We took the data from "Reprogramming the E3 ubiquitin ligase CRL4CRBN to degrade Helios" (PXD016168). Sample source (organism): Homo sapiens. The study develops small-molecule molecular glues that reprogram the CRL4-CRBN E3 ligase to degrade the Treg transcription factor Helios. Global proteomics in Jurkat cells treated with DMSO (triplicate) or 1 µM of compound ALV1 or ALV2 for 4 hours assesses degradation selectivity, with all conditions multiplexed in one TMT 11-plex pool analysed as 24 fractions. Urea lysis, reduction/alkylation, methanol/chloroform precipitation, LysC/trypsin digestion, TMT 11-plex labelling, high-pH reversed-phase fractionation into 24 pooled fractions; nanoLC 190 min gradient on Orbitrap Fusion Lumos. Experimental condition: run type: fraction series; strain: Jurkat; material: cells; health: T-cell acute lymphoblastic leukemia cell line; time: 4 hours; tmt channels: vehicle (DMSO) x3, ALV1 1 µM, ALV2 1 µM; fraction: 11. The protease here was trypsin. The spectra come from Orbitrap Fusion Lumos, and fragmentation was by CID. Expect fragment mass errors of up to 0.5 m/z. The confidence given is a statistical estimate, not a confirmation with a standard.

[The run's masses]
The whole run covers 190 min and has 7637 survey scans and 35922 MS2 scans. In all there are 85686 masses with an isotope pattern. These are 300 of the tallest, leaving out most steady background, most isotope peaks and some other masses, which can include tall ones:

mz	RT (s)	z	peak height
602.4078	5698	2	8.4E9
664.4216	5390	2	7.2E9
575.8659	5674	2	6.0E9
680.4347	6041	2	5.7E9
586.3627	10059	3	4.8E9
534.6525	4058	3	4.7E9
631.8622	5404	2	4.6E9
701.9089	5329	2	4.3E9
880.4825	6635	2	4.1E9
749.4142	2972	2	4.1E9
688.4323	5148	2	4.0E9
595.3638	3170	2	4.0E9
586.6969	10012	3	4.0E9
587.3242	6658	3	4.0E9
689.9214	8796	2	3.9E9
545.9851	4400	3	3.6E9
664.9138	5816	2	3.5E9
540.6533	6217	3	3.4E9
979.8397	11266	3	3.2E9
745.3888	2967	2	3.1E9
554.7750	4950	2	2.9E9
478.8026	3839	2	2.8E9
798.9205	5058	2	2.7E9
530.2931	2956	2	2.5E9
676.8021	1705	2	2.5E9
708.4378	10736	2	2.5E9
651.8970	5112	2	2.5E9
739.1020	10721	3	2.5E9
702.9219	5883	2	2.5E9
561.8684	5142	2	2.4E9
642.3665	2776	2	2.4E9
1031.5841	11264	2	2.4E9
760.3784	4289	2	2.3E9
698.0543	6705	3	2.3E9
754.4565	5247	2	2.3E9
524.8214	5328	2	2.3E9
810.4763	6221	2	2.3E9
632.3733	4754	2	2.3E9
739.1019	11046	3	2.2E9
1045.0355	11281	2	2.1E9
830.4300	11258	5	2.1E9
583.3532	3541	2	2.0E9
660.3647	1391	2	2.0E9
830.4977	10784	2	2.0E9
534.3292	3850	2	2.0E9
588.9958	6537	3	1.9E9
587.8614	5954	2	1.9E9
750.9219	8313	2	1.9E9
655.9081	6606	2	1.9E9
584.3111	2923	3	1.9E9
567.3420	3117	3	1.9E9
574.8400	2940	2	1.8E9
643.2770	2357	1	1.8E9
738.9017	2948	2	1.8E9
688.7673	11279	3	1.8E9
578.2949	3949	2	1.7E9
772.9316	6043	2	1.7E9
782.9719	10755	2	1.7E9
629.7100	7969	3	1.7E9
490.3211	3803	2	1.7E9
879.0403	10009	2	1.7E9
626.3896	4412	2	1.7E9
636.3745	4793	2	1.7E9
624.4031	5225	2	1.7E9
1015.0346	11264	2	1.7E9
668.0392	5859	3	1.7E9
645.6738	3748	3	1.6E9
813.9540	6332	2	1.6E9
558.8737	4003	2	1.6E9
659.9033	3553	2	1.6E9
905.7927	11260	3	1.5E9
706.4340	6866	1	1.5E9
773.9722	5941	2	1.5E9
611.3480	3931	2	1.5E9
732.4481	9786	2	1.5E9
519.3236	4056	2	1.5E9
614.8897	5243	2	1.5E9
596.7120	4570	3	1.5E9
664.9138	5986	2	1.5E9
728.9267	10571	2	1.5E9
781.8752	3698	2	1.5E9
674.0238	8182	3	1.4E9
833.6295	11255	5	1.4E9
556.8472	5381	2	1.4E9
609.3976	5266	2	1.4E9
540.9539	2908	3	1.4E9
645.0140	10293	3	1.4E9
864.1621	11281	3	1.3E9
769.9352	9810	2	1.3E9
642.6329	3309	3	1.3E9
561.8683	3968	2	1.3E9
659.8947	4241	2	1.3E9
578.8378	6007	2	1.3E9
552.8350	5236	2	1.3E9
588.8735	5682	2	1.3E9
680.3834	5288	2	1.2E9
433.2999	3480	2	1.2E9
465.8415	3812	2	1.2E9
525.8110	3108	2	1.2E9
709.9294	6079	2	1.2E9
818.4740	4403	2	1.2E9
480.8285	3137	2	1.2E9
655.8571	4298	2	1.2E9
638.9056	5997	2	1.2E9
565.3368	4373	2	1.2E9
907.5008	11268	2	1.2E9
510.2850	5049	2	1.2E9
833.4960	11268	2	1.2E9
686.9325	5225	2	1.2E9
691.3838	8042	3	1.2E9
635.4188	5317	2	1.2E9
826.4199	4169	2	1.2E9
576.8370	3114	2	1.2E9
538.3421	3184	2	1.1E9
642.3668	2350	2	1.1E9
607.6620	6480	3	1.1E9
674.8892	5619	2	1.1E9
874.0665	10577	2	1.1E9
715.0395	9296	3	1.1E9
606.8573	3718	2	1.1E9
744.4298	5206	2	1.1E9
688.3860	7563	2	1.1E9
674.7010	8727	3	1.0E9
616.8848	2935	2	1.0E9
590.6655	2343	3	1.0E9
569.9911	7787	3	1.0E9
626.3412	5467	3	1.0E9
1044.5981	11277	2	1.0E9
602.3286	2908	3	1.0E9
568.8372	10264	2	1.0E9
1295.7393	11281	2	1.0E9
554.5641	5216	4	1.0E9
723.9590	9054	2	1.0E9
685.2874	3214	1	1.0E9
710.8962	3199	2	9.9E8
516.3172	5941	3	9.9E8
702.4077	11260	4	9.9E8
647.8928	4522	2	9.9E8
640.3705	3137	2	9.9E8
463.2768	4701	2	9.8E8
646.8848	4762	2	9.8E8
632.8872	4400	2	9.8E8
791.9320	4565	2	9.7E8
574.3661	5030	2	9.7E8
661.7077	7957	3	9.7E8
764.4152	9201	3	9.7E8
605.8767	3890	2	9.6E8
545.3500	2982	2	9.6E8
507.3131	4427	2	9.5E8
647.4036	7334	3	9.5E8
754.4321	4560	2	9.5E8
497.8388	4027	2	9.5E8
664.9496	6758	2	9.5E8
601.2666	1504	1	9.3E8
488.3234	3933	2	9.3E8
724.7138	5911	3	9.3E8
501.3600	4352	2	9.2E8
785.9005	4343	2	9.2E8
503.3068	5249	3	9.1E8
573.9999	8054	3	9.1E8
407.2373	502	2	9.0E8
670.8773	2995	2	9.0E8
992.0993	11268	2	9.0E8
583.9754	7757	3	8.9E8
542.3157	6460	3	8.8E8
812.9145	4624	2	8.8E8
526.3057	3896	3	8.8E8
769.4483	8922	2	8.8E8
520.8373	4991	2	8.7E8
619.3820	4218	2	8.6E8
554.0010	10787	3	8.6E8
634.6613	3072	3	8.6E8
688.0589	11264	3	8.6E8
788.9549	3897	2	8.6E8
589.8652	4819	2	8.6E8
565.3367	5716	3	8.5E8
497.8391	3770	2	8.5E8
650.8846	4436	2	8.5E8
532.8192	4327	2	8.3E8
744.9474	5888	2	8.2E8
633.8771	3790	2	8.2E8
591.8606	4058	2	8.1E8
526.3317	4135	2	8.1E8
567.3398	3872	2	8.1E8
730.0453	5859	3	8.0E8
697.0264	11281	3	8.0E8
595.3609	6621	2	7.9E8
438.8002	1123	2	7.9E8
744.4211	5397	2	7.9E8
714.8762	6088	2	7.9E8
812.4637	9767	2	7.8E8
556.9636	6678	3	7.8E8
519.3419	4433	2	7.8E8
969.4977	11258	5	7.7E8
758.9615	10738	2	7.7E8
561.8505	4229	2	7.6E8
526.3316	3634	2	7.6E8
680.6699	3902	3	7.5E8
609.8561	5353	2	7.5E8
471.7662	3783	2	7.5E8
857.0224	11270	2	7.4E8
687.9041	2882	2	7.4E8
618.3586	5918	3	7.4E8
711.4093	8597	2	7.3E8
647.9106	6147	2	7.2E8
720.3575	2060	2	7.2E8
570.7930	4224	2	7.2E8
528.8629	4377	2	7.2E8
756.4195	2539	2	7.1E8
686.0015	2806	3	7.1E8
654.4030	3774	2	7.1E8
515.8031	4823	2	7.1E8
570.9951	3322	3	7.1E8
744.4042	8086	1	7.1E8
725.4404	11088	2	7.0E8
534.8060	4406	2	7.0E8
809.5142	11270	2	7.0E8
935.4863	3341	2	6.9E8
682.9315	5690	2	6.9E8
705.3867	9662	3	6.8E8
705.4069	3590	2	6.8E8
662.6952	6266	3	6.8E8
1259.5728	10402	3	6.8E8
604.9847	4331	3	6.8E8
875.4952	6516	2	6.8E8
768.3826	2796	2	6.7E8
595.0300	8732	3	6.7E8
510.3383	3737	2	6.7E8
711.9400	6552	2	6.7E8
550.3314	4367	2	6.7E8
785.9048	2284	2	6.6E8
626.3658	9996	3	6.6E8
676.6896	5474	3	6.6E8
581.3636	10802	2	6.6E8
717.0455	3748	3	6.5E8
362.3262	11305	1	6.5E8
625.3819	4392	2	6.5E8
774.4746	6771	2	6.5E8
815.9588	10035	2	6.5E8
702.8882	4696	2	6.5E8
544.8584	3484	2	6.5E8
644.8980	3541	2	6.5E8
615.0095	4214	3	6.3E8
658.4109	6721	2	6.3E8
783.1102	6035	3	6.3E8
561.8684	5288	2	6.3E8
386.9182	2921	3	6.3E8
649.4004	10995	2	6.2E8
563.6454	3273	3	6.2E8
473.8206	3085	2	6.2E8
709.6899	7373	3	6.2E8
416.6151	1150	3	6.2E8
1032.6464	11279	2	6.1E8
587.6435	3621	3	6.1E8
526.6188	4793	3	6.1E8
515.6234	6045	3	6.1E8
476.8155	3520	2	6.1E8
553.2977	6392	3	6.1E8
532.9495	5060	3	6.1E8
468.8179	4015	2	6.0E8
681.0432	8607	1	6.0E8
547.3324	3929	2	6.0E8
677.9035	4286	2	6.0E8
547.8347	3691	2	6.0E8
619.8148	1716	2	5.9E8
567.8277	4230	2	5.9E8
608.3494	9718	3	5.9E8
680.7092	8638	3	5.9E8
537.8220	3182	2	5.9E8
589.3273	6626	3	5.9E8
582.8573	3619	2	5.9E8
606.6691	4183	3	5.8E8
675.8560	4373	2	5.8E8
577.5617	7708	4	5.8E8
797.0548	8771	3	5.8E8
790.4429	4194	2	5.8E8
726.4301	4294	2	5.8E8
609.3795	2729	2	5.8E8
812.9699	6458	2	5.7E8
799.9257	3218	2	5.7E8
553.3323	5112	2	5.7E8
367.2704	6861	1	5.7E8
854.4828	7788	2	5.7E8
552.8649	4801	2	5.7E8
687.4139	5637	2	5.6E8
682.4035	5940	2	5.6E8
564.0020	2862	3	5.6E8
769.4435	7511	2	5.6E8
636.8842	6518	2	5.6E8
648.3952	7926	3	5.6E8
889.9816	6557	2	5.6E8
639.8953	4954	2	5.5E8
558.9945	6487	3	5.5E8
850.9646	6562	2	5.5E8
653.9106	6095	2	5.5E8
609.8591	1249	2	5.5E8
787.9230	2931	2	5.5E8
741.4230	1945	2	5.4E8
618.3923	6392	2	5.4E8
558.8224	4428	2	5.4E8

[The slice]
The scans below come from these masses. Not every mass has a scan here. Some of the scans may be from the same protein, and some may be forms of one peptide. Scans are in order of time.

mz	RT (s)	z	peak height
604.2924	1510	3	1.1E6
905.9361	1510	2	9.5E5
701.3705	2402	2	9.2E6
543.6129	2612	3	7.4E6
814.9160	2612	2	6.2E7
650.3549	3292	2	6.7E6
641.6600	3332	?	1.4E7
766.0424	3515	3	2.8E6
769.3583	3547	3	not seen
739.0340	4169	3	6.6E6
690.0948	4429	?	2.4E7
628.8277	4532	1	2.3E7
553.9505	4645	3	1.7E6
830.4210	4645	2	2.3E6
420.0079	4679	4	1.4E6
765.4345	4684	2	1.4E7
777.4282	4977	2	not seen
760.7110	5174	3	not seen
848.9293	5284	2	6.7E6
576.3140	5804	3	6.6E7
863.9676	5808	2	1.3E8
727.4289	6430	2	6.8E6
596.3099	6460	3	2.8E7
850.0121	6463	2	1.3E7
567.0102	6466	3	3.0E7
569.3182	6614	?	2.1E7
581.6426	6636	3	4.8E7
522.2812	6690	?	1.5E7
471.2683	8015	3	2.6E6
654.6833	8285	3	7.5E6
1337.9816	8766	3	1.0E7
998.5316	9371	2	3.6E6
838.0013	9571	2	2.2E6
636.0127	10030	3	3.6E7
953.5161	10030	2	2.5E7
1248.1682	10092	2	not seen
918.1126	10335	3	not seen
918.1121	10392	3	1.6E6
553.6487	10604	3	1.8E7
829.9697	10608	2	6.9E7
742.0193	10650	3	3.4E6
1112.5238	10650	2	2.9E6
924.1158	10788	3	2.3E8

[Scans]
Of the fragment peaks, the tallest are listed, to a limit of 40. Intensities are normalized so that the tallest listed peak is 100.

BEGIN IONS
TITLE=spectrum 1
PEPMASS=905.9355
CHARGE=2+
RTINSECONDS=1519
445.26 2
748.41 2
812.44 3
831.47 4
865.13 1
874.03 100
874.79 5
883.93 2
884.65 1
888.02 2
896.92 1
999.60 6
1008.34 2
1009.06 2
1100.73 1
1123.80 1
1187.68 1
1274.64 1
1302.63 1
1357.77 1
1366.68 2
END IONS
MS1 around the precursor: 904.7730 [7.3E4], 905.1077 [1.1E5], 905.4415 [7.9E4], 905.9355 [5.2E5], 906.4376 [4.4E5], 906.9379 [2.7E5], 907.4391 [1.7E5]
Possible sequences:
#1 (+229.16)-C(+57.02)M(+15.99)SSTPAGSIEAQAR (good, 90%)
Explained peaks: y4 = 445.26, y8 = 831.47, y10 = 999.60, b5 = 812.44, b11 = 1366.68

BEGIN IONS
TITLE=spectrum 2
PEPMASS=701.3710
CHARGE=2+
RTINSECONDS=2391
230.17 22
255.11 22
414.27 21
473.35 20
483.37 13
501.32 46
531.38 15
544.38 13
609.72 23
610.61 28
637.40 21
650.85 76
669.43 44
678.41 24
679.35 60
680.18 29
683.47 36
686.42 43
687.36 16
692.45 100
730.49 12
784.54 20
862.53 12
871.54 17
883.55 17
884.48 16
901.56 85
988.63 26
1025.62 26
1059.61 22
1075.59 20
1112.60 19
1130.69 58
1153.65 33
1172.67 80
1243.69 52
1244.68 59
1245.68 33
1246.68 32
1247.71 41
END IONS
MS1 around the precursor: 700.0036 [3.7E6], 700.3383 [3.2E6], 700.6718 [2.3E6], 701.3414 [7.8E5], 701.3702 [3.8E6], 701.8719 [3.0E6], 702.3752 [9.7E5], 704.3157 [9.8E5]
Possible sequences:
#1 (+229.16)-PSSPWSSTAPR (firm, 99%)
Explained peaks: y5 = 531.38, y8 = 901.56, y9 = 988.63, y10 = 1075.59, b2 = 414.27, b3 = 501.32, b5 = 784.54, b6 = 871.54, b8 = 1059.61, b9 = 1130.69, y8-18 = 883.55, b3-18 = 483.37, b9-18 = 1112.60, a3 = 473.35, precursor-18^2+ = 692.45

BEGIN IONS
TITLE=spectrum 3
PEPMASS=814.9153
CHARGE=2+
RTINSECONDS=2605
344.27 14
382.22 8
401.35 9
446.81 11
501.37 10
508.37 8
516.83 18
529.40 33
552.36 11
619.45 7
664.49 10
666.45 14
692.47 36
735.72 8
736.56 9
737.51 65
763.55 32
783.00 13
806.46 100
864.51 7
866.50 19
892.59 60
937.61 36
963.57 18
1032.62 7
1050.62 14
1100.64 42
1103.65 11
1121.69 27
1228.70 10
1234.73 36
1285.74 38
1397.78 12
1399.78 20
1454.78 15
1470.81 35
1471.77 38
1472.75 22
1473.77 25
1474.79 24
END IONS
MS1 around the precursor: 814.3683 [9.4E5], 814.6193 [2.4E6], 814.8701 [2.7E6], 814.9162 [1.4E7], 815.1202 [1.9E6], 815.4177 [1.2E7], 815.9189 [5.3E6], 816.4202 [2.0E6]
Possible sequences:
#1 (+229.16)-NGQYAEASALYGR (firm, 99%)
Explained peaks: y4 = 508.37, y6 = 666.45, y7 = 737.51, y8 = 866.50, y9 = 937.61, y10 = 1100.64, y11 = 1228.70, y12 = 1285.74, b1 = 344.27, b2 = 401.35, b3 = 529.40, b4 = 692.47, b5 = 763.55, b6 = 892.59, b7 = 963.57, b8 = 1050.62, b9 = 1121.69, b10 = 1234.73, b11 = 1397.78, b12 = 1454.78, b8-18 = 1032.62, b9-18 = 1103.65, a3 = 501.37, a4 = 664.49, a6 = 864.51

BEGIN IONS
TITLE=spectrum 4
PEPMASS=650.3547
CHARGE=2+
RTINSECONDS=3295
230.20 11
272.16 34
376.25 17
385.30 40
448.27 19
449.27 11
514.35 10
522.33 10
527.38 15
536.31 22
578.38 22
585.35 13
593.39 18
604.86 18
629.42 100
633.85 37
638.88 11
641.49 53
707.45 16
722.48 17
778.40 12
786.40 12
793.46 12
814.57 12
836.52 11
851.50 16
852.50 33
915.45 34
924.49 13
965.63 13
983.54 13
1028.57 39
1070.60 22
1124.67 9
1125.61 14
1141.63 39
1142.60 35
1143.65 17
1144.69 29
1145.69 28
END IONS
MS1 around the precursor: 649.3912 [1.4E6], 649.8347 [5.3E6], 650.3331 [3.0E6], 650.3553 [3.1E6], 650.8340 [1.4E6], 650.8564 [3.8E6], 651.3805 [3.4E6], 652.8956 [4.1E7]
Possible sequences:
#1 (+229.16)-SFEEAMK(+229.16) (firm, 99%)
Explained peaks: y1 = 376.25, y3 = 578.38, y4 = 707.45, y5 = 836.52, y6 = 983.54, b3 = 593.39, b4 = 722.48, b5 = 793.46, b6 = 924.49, y6-18 = 965.63, precursor-18^2+ = 641.49

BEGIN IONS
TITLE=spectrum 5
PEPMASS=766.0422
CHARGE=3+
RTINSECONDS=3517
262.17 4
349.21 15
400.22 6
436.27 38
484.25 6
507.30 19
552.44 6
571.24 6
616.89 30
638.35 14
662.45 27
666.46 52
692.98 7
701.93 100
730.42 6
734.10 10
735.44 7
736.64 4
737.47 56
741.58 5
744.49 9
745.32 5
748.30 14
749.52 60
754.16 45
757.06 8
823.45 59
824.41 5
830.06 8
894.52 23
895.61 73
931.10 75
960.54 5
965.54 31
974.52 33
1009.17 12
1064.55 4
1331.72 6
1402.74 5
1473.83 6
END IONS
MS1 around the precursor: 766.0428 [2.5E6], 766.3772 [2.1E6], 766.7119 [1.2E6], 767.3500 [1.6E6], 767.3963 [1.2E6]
Possible sequences:
#1 (+229.16)-AM(+15.99)TLSPQEEVAAGQMASSSR (firm, 99%)
Explained peaks: y2 = 262.17, y3 = 349.21, y4 = 436.27, y5 = 507.30, y6 = 638.35, y8 = 823.45, y9 = 894.52, y10 = 965.54, y11 = 1064.55, b4 = 662.45, b5 = 749.52, b8^2+ = 552.44, b9^2+ = 616.89, b10 = 1331.72, b10^2+ = 666.46, b11 = 1402.74, b11^2+ = 701.93, b12 = 1473.83, b12^2+ = 737.47, b14^2+ = 830.06, b15^2+ = 895.61, b16^2+ = 931.10, y7-18 = 748.30, b11-18^2+ = 692.98, b13-18^2+ = 757.06, b18-18^2+ = 1009.17, b17^2+ or b7 = 974.52, y8 iso1 = 824.41

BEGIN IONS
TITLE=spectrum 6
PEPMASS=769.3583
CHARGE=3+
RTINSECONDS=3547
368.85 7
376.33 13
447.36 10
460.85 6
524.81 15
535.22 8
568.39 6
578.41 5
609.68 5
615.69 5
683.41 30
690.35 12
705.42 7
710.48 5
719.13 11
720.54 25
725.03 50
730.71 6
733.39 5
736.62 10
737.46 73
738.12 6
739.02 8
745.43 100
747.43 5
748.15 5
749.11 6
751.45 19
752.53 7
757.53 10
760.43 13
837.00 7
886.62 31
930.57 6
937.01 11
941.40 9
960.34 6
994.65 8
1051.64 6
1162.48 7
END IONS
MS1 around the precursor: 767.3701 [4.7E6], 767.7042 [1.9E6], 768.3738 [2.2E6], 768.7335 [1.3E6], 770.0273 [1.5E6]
Possible sequences:
#1 (+229.16)-AHIANPSGASTEC(+57.02)FVTDNAD (firm, 99%)
Explained peaks: y5 = 535.22, y8 = 941.40, b5 = 736.62, b5^2+ = 368.85, b7^2+ = 460.85, b9^2+ = 524.81, b10^2+ = 568.39, b12^2+ = 683.41, b14^2+ = 837.00, b15^2+ = 886.62, b16^2+ = 937.01, b18^2+ = 1051.64, b17^2+ or y19-18^2+ = 994.65

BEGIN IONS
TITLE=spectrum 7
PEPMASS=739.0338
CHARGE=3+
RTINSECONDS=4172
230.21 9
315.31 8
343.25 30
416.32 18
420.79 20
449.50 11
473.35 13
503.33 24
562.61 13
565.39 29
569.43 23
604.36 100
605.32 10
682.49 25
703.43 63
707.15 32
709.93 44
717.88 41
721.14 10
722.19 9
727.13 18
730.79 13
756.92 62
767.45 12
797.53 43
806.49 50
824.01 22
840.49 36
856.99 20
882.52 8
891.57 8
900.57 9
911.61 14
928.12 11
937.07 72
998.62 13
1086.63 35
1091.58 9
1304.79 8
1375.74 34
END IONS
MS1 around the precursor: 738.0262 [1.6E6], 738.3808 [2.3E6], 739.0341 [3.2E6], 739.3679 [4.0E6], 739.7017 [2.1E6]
Possible sequences:
#1 (+229.16)-IPEIN(+0.98)SSDMSAHVTSPSGR (firm, 99%)
Explained peaks: y4 = 416.32, y5 = 503.33, y6 = 604.36, y7 = 703.43, y8 = 840.49, y8^2+ = 420.79, y9 = 911.61, y10 = 998.62, y11^2+ = 565.39, y14^2+ = 709.93, y15^2+ = 767.45, y16^2+ = 824.01, y18^2+ = 937.07, b1 = 343.25, b3 = 569.43, b4 = 682.49, b5 = 797.53, b8 = 1086.63, b10 = 1304.79, b11 = 1375.74, b12^2+ = 756.92, b13^2+ = 806.49, b14^2+ = 856.99, b15^2+ = 900.57, y18-18^2+ = 928.12, b15-18^2+ = 891.57, a1 = 315.31, y6 iso1 = 605.32

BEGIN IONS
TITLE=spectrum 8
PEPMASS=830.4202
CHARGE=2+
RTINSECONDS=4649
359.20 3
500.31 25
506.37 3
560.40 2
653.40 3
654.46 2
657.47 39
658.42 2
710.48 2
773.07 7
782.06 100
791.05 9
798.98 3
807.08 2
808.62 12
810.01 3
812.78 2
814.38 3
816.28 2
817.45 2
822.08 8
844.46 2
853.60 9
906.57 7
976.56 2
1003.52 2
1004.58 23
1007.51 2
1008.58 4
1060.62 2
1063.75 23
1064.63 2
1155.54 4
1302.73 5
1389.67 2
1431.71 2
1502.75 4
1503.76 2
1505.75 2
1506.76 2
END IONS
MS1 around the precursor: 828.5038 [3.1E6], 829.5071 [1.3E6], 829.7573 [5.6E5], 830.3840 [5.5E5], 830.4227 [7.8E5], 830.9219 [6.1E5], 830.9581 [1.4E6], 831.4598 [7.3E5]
Possible sequences:
#1 (+229.16)-EFFYTAATNNPR (good, 90%)
Explained peaks: y4 = 500.31, y8 = 844.46, y9 = 1007.51, b1 = 359.20, b2 = 506.37, b3 = 653.40

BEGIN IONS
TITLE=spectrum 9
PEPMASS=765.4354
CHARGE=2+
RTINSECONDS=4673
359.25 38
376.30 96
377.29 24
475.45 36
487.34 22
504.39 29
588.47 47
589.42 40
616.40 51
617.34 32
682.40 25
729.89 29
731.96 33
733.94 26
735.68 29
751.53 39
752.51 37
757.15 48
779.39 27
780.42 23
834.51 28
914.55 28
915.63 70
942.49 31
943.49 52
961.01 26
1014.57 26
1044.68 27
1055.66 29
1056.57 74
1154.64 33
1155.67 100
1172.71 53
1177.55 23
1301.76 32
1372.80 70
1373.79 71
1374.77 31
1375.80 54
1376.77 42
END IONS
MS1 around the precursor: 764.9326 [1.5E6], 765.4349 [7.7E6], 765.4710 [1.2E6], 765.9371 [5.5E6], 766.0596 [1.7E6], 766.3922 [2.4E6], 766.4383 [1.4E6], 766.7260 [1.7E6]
Possible sequences:
#1 (+229.16)-EQEYYLVK(+229.16) (firm, 99%)
Explained peaks: y1 = 376.30, y2 = 475.45, y3 = 588.47, y4 = 751.53, y5 = 914.55, b1 = 359.25, b2 = 487.34, b3 = 616.40, b4 = 779.39, b5 = 942.49, b6 = 1055.66, b7 = 1154.64, y1 iso1 = 377.29

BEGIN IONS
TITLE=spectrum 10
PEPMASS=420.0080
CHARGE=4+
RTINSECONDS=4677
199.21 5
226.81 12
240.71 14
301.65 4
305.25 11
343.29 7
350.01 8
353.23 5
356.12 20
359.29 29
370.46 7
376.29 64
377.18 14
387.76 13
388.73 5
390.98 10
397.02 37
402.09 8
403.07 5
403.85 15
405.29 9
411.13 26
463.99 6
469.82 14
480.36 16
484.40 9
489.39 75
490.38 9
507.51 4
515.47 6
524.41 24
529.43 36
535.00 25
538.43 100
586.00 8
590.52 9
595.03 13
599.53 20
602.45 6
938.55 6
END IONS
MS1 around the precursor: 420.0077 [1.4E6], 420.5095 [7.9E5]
Possible sequences:
#1 (+229.16)-LHETLDHLIK(+229.16) (firm, 99%)
Explained peaks: y1 = 376.29, y2 = 489.39, y3 = 602.45, y3^2+ = 301.65, y4^2+ = 370.46, y6^2+ = 484.40, y7^2+ = 535.00, y8^2+ = 599.53, b1 = 343.29, b2 = 480.36, b2^2+ = 240.71, b3^2+ = 305.25, b4^2+ = 356.12, b6 = 938.55, b6^2+ = 469.82, b7^2+ = 538.43, b8^2+ = 595.03, b8^3+ = 397.02, y8-18^2+ = 590.52, b7-18^2+ = 529.43, b8-18^2+ = 586.00, y1-17 or b7^3+ = 359.29, y1 iso1 = 377.18, y2 iso1 = 490.38

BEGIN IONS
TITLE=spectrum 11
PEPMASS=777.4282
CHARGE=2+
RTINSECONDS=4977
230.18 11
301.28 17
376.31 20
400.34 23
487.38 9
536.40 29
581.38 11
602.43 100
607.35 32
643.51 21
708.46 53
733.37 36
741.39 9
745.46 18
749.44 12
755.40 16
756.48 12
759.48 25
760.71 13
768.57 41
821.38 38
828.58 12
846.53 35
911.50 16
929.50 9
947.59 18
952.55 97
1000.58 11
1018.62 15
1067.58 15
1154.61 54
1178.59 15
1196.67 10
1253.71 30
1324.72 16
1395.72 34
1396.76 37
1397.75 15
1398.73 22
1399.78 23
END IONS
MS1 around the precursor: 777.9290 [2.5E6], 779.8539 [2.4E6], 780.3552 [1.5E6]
Possible sequences:
#1 (+229.16)-AVSDMLTAC(+57.02)K(+229.16) (firm, 99%)
Explained peaks: y1 = 376.31, y2 = 536.40, y3 = 607.35, y4 = 708.46, y5 = 821.38, y6 = 952.55, y7 = 1067.58, y8 = 1154.61, y9 = 1253.71, b1 = 301.28, b2 = 400.34, b3 = 487.38, b4 = 602.43, b5 = 733.37, b6 = 846.53, b7 = 947.59, b8 = 1018.62, b9 = 1178.59, b6-18 = 828.58, b7-18 = 929.50, b8-18 = 1000.58, precursor-18^2+ = 768.57

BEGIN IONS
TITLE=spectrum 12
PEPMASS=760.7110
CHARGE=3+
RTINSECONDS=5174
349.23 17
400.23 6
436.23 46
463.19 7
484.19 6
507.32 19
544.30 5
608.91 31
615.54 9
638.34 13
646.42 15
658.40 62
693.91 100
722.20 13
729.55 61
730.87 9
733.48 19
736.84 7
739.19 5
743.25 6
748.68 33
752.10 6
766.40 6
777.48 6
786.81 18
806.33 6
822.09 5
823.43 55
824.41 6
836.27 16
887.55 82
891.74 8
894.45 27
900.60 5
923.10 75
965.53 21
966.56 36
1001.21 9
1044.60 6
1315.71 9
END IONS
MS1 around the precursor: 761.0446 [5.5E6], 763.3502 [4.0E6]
Relative to scan 5, this peptide measures about 15.99 Da lighter. Recurring here: that scan's y3, y4, y5, y6, y8, y9 and y10. Shifted by that mass, divided by the ion's charge: scan 5's b4 to 646.42, b5 to 733.48, b8^2+ to 544.30, b9^2+ to 608.91, b10 to 1315.71.
Possible sequences:
#1 (+229.16)-AMTLSPQEEVAAGQMASSSR (firm, 99%)
Explained peaks: y3 = 349.23, y4 = 436.23, y5 = 507.32, y6 = 638.34, y7 = 766.40, y8 = 823.43, y9 = 894.45, y10 = 965.53, b4 = 646.42, b5 = 733.48, b8^2+ = 544.30, b9^2+ = 608.91, b10 = 1315.71, b10^2+ = 658.40, b11^2+ = 693.91, b12^2+ = 729.55, b14^2+ = 822.09, b15^2+ = 887.55, b16^2+ = 923.10, b17^2+ = 966.56, y8-17 = 806.33, b18-18^2+ = 1001.21, b19-18^2+ = 1044.60, y8 iso1 = 824.41

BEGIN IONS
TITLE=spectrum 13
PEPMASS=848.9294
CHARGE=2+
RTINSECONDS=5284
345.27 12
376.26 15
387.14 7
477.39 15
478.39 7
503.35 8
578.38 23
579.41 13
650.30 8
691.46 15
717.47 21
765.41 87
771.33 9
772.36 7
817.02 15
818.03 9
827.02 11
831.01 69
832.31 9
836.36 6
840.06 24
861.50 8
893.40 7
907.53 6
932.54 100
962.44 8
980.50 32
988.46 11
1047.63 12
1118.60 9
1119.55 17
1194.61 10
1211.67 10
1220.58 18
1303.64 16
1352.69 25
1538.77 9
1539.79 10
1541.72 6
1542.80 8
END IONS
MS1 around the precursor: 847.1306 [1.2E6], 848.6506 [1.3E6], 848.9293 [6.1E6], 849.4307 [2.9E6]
Possible sequences:
#1 (+229.16)-DGTFDAGSPGFQLR (firm, 99%)
Explained peaks: y6 = 717.47, y8 = 861.50, y9 = 932.54, y10 = 1047.63, y11 = 1194.61, y13 = 1352.69, b1 = 345.27, b3 = 503.35, b4 = 650.30, b5 = 765.41, b6 = 836.36, b7 = 893.40, b8 = 980.50, b8-18 = 962.44, precursor-18^2+ = 840.06

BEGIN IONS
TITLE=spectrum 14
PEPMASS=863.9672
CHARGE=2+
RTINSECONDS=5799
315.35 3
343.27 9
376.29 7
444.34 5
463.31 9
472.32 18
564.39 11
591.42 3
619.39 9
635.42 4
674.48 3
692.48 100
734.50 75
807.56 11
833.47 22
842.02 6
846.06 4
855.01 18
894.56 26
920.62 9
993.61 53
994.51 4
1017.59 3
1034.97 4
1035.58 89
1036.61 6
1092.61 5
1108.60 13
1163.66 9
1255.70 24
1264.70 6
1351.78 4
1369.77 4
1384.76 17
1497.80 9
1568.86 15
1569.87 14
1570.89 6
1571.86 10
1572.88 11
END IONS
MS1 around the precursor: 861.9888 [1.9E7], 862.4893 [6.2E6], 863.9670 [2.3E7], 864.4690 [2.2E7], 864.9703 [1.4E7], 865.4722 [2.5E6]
Possible sequences:
#1 (+229.16)-LEFDVSDGATSK(+229.16) (firm, 99%)
Explained peaks: y1 = 376.29, y2 = 463.31, y3 = 564.39, y4 = 635.42, y5 = 692.48, y6 = 807.56, y7 = 894.56, y8 = 993.61, y9 = 1108.60, y10 = 1255.70, y11 = 1384.76, b1 = 343.27, b2 = 472.32, b3 = 619.39, b4 = 734.50, b5 = 833.47, b6 = 920.62, b7 = 1035.58, b8 = 1092.61, b9 = 1163.66, b10 = 1264.70, b11 = 1351.78, y5-18 = 674.48, b7-18 = 1017.59, a1 = 315.35, a2 = 444.34, a3 = 591.42, precursor-18^2+ = 855.01, y8 iso1 = 994.51, b7 iso1 = 1036.61

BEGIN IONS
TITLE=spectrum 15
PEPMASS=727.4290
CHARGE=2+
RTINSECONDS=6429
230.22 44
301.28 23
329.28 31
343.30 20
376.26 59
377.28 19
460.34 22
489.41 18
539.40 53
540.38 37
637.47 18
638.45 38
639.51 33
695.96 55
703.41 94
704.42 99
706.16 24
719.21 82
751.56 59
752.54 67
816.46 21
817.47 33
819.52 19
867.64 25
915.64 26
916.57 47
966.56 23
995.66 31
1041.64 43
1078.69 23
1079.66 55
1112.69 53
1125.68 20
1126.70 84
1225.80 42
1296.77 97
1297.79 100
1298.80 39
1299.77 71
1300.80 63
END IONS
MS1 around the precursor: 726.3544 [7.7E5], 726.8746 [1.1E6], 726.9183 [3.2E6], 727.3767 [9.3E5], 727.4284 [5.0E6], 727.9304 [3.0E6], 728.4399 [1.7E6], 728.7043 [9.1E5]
Possible sequences:
#1 (+229.16)-VMQDIVYK(+229.16) (firm, 99%)
Explained peaks: y2 = 539.40, y3 = 638.45, y4 = 751.56, y7 = 1125.68, b1 = 329.28, b2 = 460.34, b4 = 703.41, b5 = 816.46, b6 = 915.64, b7 = 1078.69, a1 = 301.28, y1 or y4^2+ = 376.26

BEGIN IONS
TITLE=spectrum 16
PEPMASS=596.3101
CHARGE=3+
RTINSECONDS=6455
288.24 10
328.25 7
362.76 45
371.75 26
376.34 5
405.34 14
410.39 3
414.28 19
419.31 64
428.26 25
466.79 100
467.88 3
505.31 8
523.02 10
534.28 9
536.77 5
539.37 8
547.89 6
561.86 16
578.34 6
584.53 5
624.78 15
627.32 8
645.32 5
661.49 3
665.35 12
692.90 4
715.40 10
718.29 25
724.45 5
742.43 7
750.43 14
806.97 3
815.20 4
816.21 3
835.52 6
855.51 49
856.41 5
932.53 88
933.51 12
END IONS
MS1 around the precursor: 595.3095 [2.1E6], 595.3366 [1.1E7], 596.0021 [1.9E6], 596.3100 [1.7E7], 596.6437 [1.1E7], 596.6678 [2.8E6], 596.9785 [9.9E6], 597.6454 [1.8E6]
Possible sequences:
#1 (+229.16)-HSSNSLPGLMMDLR (firm, 99%)
Explained peaks: y2 = 288.24, y4 = 534.28, y5 = 665.35, y7 = 835.52, y8 = 932.53, y8^2+ = 466.79, b4^2+ = 328.25, b5 = 742.43, b5^2+ = 371.75, b6 = 855.51, b6^2+ = 428.26, b8^2+ = 505.31, b9^2+ = 561.86, b11^2+ = 692.90, b12^2+ = 750.43, b13^2+ = 806.97, b5-18 = 724.45, b10^2+ or a4 = 627.32, b6 iso1 = 856.41, y8 iso1 = 933.51

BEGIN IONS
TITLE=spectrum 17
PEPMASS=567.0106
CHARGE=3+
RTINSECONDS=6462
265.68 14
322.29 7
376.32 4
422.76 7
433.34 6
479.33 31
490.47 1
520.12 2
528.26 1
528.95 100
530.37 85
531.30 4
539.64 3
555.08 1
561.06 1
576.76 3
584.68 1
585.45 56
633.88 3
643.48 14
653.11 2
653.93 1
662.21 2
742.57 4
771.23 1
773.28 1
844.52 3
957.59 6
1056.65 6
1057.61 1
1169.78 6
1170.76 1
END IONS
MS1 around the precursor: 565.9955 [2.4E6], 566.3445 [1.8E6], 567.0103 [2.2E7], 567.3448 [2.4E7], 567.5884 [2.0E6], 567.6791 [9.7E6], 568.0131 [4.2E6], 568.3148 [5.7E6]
Possible sequences:
#1 (+229.16)-GVDASNALVLPGK(+229.16) (firm, 99%)
Explained peaks: y1 = 376.32, y2 = 433.34, y3 = 530.37, y3^2+ = 265.68, y4 = 643.48, y4^2+ = 322.29, y5 = 742.57, b7 = 844.52, b7^2+ = 422.76, b8 = 957.59, b8^2+ = 479.33, b9 = 1056.65, b9^2+ = 528.95, b10 = 1169.78, b10^2+ = 585.45, b11^2+ = 633.88, y3 iso1 = 531.30, b9 iso1 = 1057.61, b10 iso1 = 1170.76

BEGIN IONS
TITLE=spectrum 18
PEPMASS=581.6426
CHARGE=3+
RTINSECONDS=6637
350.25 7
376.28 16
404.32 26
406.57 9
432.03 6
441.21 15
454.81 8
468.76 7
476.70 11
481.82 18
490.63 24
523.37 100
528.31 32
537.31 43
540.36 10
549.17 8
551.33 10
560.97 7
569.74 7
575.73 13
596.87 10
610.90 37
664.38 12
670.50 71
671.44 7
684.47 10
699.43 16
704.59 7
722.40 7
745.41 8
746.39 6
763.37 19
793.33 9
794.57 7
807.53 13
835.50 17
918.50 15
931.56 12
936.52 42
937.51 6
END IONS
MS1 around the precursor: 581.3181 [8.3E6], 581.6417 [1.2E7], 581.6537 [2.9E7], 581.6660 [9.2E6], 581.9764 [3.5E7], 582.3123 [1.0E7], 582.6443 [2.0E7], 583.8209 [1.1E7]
Possible sequences:
#1 (+229.16)-C(+57.02)NMSLTHFFK(+229.16) (firm, 99%)
Explained peaks: y1 = 376.28, y2 = 523.37, y3 = 670.50, y4 = 807.53, y4^2+ = 404.32, y5^2+ = 454.81, b4 = 722.40, b5 = 835.50, b6 = 936.52, b6^2+ = 468.76, b7^2+ = 537.31, b8^2+ = 610.90, b9^2+ = 684.47, b6-18 = 918.50, b7-18^2+ = 528.31, precursor-18^3+ = 575.73, y3 iso1 = 671.44, b6 iso1 = 937.51

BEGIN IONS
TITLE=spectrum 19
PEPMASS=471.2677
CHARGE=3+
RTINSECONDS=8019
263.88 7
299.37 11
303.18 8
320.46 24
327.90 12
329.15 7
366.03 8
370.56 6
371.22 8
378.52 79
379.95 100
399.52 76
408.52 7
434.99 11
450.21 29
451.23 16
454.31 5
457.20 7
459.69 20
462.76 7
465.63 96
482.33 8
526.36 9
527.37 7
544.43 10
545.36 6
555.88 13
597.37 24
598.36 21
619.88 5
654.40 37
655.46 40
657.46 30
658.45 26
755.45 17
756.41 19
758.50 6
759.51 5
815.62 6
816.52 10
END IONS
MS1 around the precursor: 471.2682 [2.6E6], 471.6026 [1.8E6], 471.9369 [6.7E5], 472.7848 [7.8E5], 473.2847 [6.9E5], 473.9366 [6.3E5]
Possible sequences:
#1 (+229.16)-QVSITGFFQR (firm, 99%)
Explained peaks: y2 = 303.18, y3 = 450.21, y4 = 597.37, y4^2+ = 299.37, y5 = 654.40, y5^2+ = 327.90, y6 = 755.45, y6^2+ = 378.52, y7^2+ = 434.99, b3 = 544.43, b4 = 657.46, b5 = 758.50, b5^2+ = 379.95, b6 = 815.62, b6^2+ = 408.52, b3-18 = 526.36, b6-18^2+ = 399.52, precursor-18^3+ = 465.63

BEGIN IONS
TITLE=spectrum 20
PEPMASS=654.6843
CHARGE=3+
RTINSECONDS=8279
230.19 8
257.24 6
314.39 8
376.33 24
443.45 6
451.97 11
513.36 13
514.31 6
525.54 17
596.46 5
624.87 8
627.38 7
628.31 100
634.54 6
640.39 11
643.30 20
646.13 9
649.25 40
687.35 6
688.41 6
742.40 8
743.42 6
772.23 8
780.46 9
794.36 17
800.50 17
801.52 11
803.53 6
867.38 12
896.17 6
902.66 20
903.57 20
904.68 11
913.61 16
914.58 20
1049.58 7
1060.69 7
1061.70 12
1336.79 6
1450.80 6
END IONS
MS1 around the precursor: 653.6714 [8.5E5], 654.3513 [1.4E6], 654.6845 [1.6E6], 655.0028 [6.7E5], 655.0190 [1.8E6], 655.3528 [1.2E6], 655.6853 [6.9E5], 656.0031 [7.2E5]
Possible sequences:
#1 (+229.16)-PLSC(+57.02)LLFC(+57.02)DNHK(+229.16) (firm, 99%)
Explained peaks: y1 = 376.33, y2 = 513.36, y2^2+ = 257.24, y3 = 627.38, y3^2+ = 314.39, y4 = 742.40, y5 = 902.66, y5^2+ = 451.97, y6 = 1049.58, y6^2+ = 525.54, b4 = 687.35, b5 = 800.50, b6 = 913.61, b7 = 1060.69, b11^2+ = 794.36, y2 iso1 = 514.31, b5 iso1 = 801.52

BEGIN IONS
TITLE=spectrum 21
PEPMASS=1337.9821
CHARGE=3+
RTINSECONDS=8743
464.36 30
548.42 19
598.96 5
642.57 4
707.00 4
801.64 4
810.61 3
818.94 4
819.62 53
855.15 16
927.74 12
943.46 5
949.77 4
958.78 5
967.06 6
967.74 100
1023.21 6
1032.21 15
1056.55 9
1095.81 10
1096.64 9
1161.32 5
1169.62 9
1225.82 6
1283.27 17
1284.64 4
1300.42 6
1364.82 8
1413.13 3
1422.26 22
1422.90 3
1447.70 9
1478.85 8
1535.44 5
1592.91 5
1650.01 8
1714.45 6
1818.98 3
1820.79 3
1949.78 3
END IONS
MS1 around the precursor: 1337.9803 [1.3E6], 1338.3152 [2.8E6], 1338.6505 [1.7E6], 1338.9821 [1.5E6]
Possible sequences:
#1 (+42.01)-AEQDVENDLLDYDEEEEPQAPQESTPAPPK(+229.16)K(+229.16) (firm, 99%)
Explained peaks: y4 = 927.74, y4^2+ = 464.36, y6 = 1095.81, y6^2+ = 548.42, y7^2+ = 598.96, y8^2+ = 642.57, y9^2+ = 707.00, y11^2+ = 819.62, y12^2+ = 855.15, y14^2+ = 967.74, y15^2+ = 1032.21, y17^2+ = 1161.32, y18^2+ = 1225.82, y19^2+ = 1283.27, y20^2+ = 1364.82, y21^2+ = 1422.26, y22^2+ = 1478.85, y23^2+ = 1535.44, y24^2+ = 1592.91, y25^2+ = 1650.01, y26^2+ = 1714.45, b8 = 943.46, b9 = 1056.55, b10 = 1169.62, b11 = 1284.64, b12 = 1447.70, b15 = 1820.79, b16 = 1949.78, b30^2+ = 1818.98, y15-18^2+ = 1023.21

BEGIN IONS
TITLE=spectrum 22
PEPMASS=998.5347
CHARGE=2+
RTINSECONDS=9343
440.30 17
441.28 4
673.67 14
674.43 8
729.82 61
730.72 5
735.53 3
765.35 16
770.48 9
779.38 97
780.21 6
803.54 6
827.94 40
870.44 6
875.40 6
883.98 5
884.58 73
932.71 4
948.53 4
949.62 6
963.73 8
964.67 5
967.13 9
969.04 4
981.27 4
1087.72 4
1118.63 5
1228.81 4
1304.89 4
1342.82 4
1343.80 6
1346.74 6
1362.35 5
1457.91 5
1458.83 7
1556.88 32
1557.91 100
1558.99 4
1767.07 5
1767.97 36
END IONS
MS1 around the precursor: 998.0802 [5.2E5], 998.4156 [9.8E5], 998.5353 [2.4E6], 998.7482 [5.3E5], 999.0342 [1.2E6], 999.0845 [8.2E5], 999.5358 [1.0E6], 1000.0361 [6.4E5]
Possible sequences:
#1 (+229.16)-GLHVVEVTYDDVPIPN (firm, 99%)
Explained peaks: y4 = 440.30, b5 = 735.53, b7 = 963.73, b11 = 1457.91, b11^2+ = 729.82, b12 = 1556.88, b12^2+ = 779.38, b13^2+ = 827.94, b14 = 1767.07, y12-17 = 1343.80, y4 iso1 = 441.28, b7 iso1 = 964.67

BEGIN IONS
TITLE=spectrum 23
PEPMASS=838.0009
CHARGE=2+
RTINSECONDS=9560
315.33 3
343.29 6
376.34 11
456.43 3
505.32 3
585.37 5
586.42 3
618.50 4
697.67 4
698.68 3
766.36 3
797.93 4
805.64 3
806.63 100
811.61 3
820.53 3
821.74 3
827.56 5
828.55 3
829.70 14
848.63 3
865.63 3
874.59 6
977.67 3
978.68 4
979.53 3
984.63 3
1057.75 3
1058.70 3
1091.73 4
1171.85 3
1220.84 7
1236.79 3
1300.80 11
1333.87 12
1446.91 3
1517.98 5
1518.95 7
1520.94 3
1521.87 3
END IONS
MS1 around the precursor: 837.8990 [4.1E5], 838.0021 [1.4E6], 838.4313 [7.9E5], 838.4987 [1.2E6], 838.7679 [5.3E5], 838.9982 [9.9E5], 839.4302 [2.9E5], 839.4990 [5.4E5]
Possible sequences:
#1 (+229.16)-IIELETEIEK(+229.16) (firm, 99%)
Explained peaks: y1 = 376.34, y2 = 505.32, y3 = 618.50, y5 = 848.63, y6 = 977.67, b1 = 343.29, b2 = 456.43, b3 = 585.37, b5 = 827.56, b7 = 1057.75, a1 = 315.33, b5 iso1 = 828.55, b7 iso1 = 1058.70

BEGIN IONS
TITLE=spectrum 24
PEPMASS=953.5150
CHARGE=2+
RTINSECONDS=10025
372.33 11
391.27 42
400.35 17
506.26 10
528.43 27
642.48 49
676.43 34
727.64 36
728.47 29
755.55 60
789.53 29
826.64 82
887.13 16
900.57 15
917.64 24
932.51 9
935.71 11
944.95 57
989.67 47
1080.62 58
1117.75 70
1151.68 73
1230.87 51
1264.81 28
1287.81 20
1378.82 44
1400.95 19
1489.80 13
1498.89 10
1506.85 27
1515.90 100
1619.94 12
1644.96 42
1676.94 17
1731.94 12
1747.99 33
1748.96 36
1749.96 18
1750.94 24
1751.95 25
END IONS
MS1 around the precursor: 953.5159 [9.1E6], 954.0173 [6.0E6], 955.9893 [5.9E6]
Possible sequences:
#1 (+229.16)-GLQNLAYQLGLDESR (firm, 99%)
Explained peaks: y3 = 391.27, y4 = 506.26, y6 = 676.43, y7 = 789.53, y8 = 917.64, y9 = 1080.62, y10 = 1151.68, y11 = 1264.81, y12 = 1378.82, y13 = 1506.85, y14 = 1619.94, b2 = 400.35, b3 = 528.43, b4 = 642.48, b5 = 755.55, b6 = 826.64, b7 = 989.67, b8 = 1117.75, b9 = 1230.87, b10 = 1287.81, b11 = 1400.95, b12 = 1515.90, b13 = 1644.96, b14 = 1731.94, y8-17 = 900.57, y13-17 = 1489.80, b12-17 = 1498.89, a2 = 372.33, precursor-18^2+ = 944.95

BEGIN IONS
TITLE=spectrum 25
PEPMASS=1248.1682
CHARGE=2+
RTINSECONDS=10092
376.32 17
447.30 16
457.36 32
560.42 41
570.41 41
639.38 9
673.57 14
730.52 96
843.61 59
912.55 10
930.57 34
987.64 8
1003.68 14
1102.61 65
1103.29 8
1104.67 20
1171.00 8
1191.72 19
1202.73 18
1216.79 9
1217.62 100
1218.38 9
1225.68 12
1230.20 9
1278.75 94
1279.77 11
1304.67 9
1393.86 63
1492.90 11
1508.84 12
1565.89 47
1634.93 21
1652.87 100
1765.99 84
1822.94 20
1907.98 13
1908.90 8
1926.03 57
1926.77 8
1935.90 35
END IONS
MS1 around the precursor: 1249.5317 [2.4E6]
Possible sequences:
#1 (+229.16)-QVIC(+57.02)LSGDDSSTC(+57.02)IGILAK(+229.16) (firm, 99%)
Explained peaks: y1 = 376.32, y2 = 447.30, y3 = 560.42, y4 = 673.57, y5 = 730.52, y6 = 843.61, y7 = 1003.68, y8 = 1104.67, y9 = 1191.72, y10 = 1278.75, y11 = 1393.86, y12 = 1508.84, y13 = 1565.89, y14 = 1652.87, y15 = 1765.99, y16 = 1926.03, b2 = 457.36, b3 = 570.41, b6 = 930.57, b7 = 987.64, b8 = 1102.61, b9 = 1217.62, b10 = 1304.67, b12 = 1492.90, b15 = 1822.94, b16 = 1935.90, b6-18 = 912.55, y16-18 or a16 = 1907.98, y10 iso1 = 1279.77

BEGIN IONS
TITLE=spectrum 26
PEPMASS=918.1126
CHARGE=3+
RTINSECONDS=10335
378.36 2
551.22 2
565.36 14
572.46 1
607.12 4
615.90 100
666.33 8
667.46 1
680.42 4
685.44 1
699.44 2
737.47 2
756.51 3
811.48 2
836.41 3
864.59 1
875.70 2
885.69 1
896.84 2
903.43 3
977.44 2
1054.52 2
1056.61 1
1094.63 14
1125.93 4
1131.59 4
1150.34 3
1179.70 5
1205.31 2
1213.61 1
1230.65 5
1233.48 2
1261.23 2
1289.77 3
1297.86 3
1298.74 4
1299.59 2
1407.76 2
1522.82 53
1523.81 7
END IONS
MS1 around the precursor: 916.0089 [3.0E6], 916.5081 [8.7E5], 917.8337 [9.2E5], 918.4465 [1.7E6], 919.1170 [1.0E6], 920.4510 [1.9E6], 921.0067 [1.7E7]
Possible sequences:
#1 (+229.16)-GGPPFAFVEFEDPRD(-18.01)AEDAVYGR (tentative, 55%)
#2 (+229.16)-GGPPFAFVEFEDPRDAE(-18.01)DAVYGR (speculative, 25%)
#3 (+229.16)-GGPPFAFVEFEDPRDAED(-18.01)AVYGR (speculative, 10%)
The doubt is over which residue is modified.
Explained peaks under the best match: y5 = 565.36, y6 = 680.42, y9 = 977.44, y11 = 1230.65, y11^2+ = 615.90, y17^3+ = 666.33, b5 = 685.44, b6 = 756.51, b7 = 903.43, b9 = 1131.59, b11 = 1407.76, b12 = 1522.82, b18^2+ = 1094.63, b20^2+ = 1179.70, b22^2+ = 1289.77, b12 iso1 = 1523.81

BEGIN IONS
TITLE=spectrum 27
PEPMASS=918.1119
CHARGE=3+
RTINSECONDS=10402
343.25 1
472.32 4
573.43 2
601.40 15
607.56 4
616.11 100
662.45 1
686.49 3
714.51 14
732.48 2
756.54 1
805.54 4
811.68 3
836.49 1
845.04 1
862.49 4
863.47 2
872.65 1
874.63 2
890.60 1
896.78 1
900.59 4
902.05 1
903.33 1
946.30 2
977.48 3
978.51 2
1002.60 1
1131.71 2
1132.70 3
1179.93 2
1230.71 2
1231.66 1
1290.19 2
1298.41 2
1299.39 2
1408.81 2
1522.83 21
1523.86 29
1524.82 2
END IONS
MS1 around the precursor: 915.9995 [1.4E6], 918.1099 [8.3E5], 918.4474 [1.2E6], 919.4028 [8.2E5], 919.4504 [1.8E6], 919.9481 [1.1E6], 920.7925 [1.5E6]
Possible sequences:
#1 (+229.16)-GGPPFAFVEFEDPRDAED(-18.01)AVYGR (speculative, 30%)
Explained peaks: y6 = 662.45, y8 = 862.49, y9 = 977.48, y11 = 1230.71, y11^2+ = 616.11, y14^2+ = 811.68, b6 = 756.54, b8 = 1002.60, b9 = 1131.71, b12 = 1522.83, b15^2+ = 946.30, b20^2+ = 1179.93, y8 iso1 = 863.47, y9 iso1 = 978.51, y11 iso1 = 1231.66

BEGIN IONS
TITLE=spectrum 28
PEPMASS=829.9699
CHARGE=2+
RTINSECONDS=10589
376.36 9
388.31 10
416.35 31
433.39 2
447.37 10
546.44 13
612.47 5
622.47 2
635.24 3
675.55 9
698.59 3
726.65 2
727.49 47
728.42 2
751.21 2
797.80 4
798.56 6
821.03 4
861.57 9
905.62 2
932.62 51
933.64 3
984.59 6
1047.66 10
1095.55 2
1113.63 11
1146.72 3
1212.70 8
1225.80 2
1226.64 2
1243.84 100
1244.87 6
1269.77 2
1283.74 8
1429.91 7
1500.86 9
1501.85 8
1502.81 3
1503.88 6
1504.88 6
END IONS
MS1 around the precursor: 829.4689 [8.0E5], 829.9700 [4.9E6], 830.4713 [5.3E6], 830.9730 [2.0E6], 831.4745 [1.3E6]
Possible sequences:
#1 (+229.16)-WPVDAWEVAK(+229.16) (firm, 99%)
Explained peaks: y1 = 376.36, y2 = 447.37, y3 = 546.44, y4 = 675.55, y5 = 861.57, y6 = 932.62, y7 = 1047.66, y8 = 1146.72, y9 = 1243.84, y9^2+ = 622.47, b1 = 416.35, b3 = 612.47, b4 = 727.49, b5 = 798.56, b6 = 984.59, b7 = 1113.63, b8 = 1212.70, b9 = 1283.74, y9-18 = 1225.80, b7-18 = 1095.55, a1 = 388.31, precursor-18^2+ = 821.03, b4 iso1 = 728.42, y6 iso1 = 933.64, y9 iso1 = 1244.87

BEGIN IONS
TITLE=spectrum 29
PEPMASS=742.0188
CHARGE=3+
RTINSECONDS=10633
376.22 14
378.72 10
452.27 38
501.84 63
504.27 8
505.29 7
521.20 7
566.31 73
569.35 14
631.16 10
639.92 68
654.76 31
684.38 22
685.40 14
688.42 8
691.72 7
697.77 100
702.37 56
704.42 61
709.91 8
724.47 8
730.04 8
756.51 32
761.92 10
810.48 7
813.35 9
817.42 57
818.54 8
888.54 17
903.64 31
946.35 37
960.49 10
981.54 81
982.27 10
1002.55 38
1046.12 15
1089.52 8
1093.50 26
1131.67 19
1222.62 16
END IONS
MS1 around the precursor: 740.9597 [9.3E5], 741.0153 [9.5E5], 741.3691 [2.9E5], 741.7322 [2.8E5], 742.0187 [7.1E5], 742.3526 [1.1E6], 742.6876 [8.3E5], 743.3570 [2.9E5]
Possible sequences:
#1 (+229.16)-GGPPFAFVEFEDPRDAED (firm, 99%)
Explained peaks: y6 = 702.37, y7 = 817.42, y8 = 946.35, y9 = 1093.50, y10 = 1222.62, b6 = 756.51, b7 = 903.64, b7^2+ = 452.27, b8 = 1002.55, b8^2+ = 501.84, b9 = 1131.67, b9^2+ = 566.31, b10^2+ = 639.92, b11^2+ = 704.42, b13^2+ = 810.48, b14^2+ = 888.54, b16^2+ = 981.54, b17^2+ = 1046.12, y6-18 = 684.38, y17-18^2+ = 960.49, b10-18^2+ = 631.16, y7 iso1 = 818.54

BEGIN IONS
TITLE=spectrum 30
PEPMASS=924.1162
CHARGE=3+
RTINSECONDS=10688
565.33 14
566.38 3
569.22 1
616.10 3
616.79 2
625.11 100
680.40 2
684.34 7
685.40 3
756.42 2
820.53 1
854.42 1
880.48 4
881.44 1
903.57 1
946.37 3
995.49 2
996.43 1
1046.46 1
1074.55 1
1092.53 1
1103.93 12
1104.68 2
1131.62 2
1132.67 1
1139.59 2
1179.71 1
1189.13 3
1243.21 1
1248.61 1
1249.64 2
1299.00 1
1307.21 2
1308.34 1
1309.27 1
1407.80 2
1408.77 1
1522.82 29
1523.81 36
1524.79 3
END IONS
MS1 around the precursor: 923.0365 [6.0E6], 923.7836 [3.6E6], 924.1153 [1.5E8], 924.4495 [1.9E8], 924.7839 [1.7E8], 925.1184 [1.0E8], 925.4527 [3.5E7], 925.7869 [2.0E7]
Possible sequences:
#1 (+229.16)-GGPPFAFVEFEDPRDAEDAVYGR (firm, 99%)
Explained peaks: y5 = 565.33, y8 = 880.48, y11 = 1248.61, y11^2+ = 625.11, b9 = 1131.62, b11 = 1407.80, b12 = 1522.82, b15^2+ = 946.37, b18^2+ = 1103.93, y5 iso1 = 566.38, y8 iso1 = 881.44, b9 iso1 = 1132.67, b11 iso1 = 1408.77

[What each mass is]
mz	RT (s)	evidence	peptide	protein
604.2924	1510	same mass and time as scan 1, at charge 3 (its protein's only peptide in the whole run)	(+229.16)-C(+57.02)M(+15.99)SSTPAGSIEAQAR	PTK7 (rests on one peptide)
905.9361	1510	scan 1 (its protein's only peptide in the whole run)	(+229.16)-C(+57.02)M(+15.99)SSTPAGSIEAQAR	PTK7 (rests on one peptide)
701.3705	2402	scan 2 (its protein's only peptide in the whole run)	(+229.16)-PSSPWSSTAPR	TNRC6B (rests on one peptide)
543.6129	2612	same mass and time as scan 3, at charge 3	(+229.16)-NGQYAEASALYGR	TOMM34
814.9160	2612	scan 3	(+229.16)-NGQYAEASALYGR	TOMM34
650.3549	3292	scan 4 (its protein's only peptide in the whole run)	(+229.16)-SFEEAMK(+229.16)	NFAT5 (rests on one peptide)
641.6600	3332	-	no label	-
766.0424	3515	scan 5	(+229.16)-AM(+15.99)TLSPQEEVAAGQMASSSR	TACC3
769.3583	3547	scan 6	(+229.16)-AHIANPSGASTEC(+57.02)FVTDNAD	FLNB
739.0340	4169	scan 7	(+229.16)-IPEIN(+0.98)SSDMSAHVTSPSGR	FLNB
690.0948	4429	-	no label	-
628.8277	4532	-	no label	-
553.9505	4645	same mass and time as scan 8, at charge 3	(+229.16)-EFFYTAATNNPR	CRY2 (or a close relative)
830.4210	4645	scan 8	(+229.16)-EFFYTAATNNPR	CRY2 (or a close relative)
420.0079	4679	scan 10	(+229.16)-LHETLDHLIK(+229.16)	VPS45
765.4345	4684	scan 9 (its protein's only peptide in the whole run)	(+229.16)-EQEYYLVK(+229.16)	SUV39H1 (rests on one peptide)
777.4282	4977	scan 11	(+229.16)-AVSDMLTAC(+57.02)K(+229.16)	TLN2
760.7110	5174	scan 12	(+229.16)-AMTLSPQEEVAAGQMASSSR	TACC3
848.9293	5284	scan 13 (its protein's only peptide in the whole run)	(+229.16)-DGTFDAGSPGFQLR	NPHP4 (rests on one peptide)
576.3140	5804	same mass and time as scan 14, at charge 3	(+229.16)-LEFDVSDGATSK(+229.16)	TACC3
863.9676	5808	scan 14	(+229.16)-LEFDVSDGATSK(+229.16)	TACC3
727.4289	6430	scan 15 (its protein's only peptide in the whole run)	(+229.16)-VMQDIVYK(+229.16)	PCGF1 (rests on one peptide)
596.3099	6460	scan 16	(+229.16)-HSSNSLPGLMMDLR	VPS45
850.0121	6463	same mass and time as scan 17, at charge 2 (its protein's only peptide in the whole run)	(+229.16)-GVDASNALVLPGK(+229.16)	DHX37 (rests on one peptide)
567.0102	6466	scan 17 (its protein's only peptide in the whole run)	(+229.16)-GVDASNALVLPGK(+229.16)	DHX37 (rests on one peptide)
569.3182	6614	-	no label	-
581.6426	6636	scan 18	(+229.16)-C(+57.02)NMSLTHFFK(+229.16)	PDE12
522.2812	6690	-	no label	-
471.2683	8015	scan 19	(+229.16)-QVSITGFFQR	POLD3
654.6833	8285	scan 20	(+229.16)-PLSC(+57.02)LLFC(+57.02)DNHK(+229.16)	EDC4
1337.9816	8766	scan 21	(+42.01)-AEQDVENDLLDYDEEEEPQAPQESTPAPPK(+229.16)K(+229.16)	DDX39A
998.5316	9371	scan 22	(+229.16)-GLHVVEVTYDDVPIPN	FLNB
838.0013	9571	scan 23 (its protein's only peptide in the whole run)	(+229.16)-IIELETEIEK(+229.16)	CPAP (rests on one peptide)
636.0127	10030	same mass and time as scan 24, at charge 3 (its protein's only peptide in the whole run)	(+229.16)-GLQNLAYQLGLDESR	LIN52 (rests on one peptide)
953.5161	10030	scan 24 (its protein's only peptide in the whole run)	(+229.16)-GLQNLAYQLGLDESR	LIN52 (rests on one peptide)
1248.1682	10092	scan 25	(+229.16)-QVIC(+57.02)LSGDDSSTC(+57.02)IGILAK(+229.16)	EDC4
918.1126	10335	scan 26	(+229.16)-GGPPFAFVEFEDPRD(-18.01)AEDAVYGR (site uncertain)	SRSF1
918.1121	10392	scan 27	(+229.16)-GGPPFAFVEFEDPRDAED(-18.01)AVYGR (only a guess)	SRSF1, if the peptide is right
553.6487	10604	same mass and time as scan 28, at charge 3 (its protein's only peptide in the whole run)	(+229.16)-WPVDAWEVAK(+229.16)	CXorf38 (rests on one peptide)
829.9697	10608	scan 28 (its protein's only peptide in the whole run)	(+229.16)-WPVDAWEVAK(+229.16)	CXorf38 (rests on one peptide)
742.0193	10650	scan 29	(+229.16)-GGPPFAFVEFEDPRDAED	SRSF1
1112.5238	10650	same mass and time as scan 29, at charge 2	(+229.16)-GGPPFAFVEFEDPRDAED	SRSF1
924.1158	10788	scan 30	(+229.16)-GGPPFAFVEFEDPRDAEDAVYGR	SRSF1

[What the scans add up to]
- Scans 5, 12 and 14: 2 peptides of Transforming acidic coiled-coil-containing protein 3 (TACC3, Q9Y6A5). These scans cover residues 313-332 and 338-349 of its 838 residues.
- Scans 6, 7 and 22: 3 peptides of Filamin-B (FLNB, O75369). These scans cover residues 1268-1287, 1300-1315 and 2121-2139 of its 2602 residues.
- Scans 10 and 16: 2 peptides of Vacuolar protein sorting-associated protein 45 (VPS45, Q9NRW7). These scans cover residues 398-411 and 470-479 of its 570 residues.
- Scans 20 and 25: 2 peptides of Enhancer of mRNA-decapping protein 4 (EDC4, Q6P2E9). These scans cover residues 78-96 and 347-358 of its 1401 residues.
- Scans 26, 29 and 30: 2 peptides of Serine/arginine-rich splicing factor 1 (SRSF1, Q07955). These scans cover residues 52-74 of its 248 residues. Scan 27 may belong here too.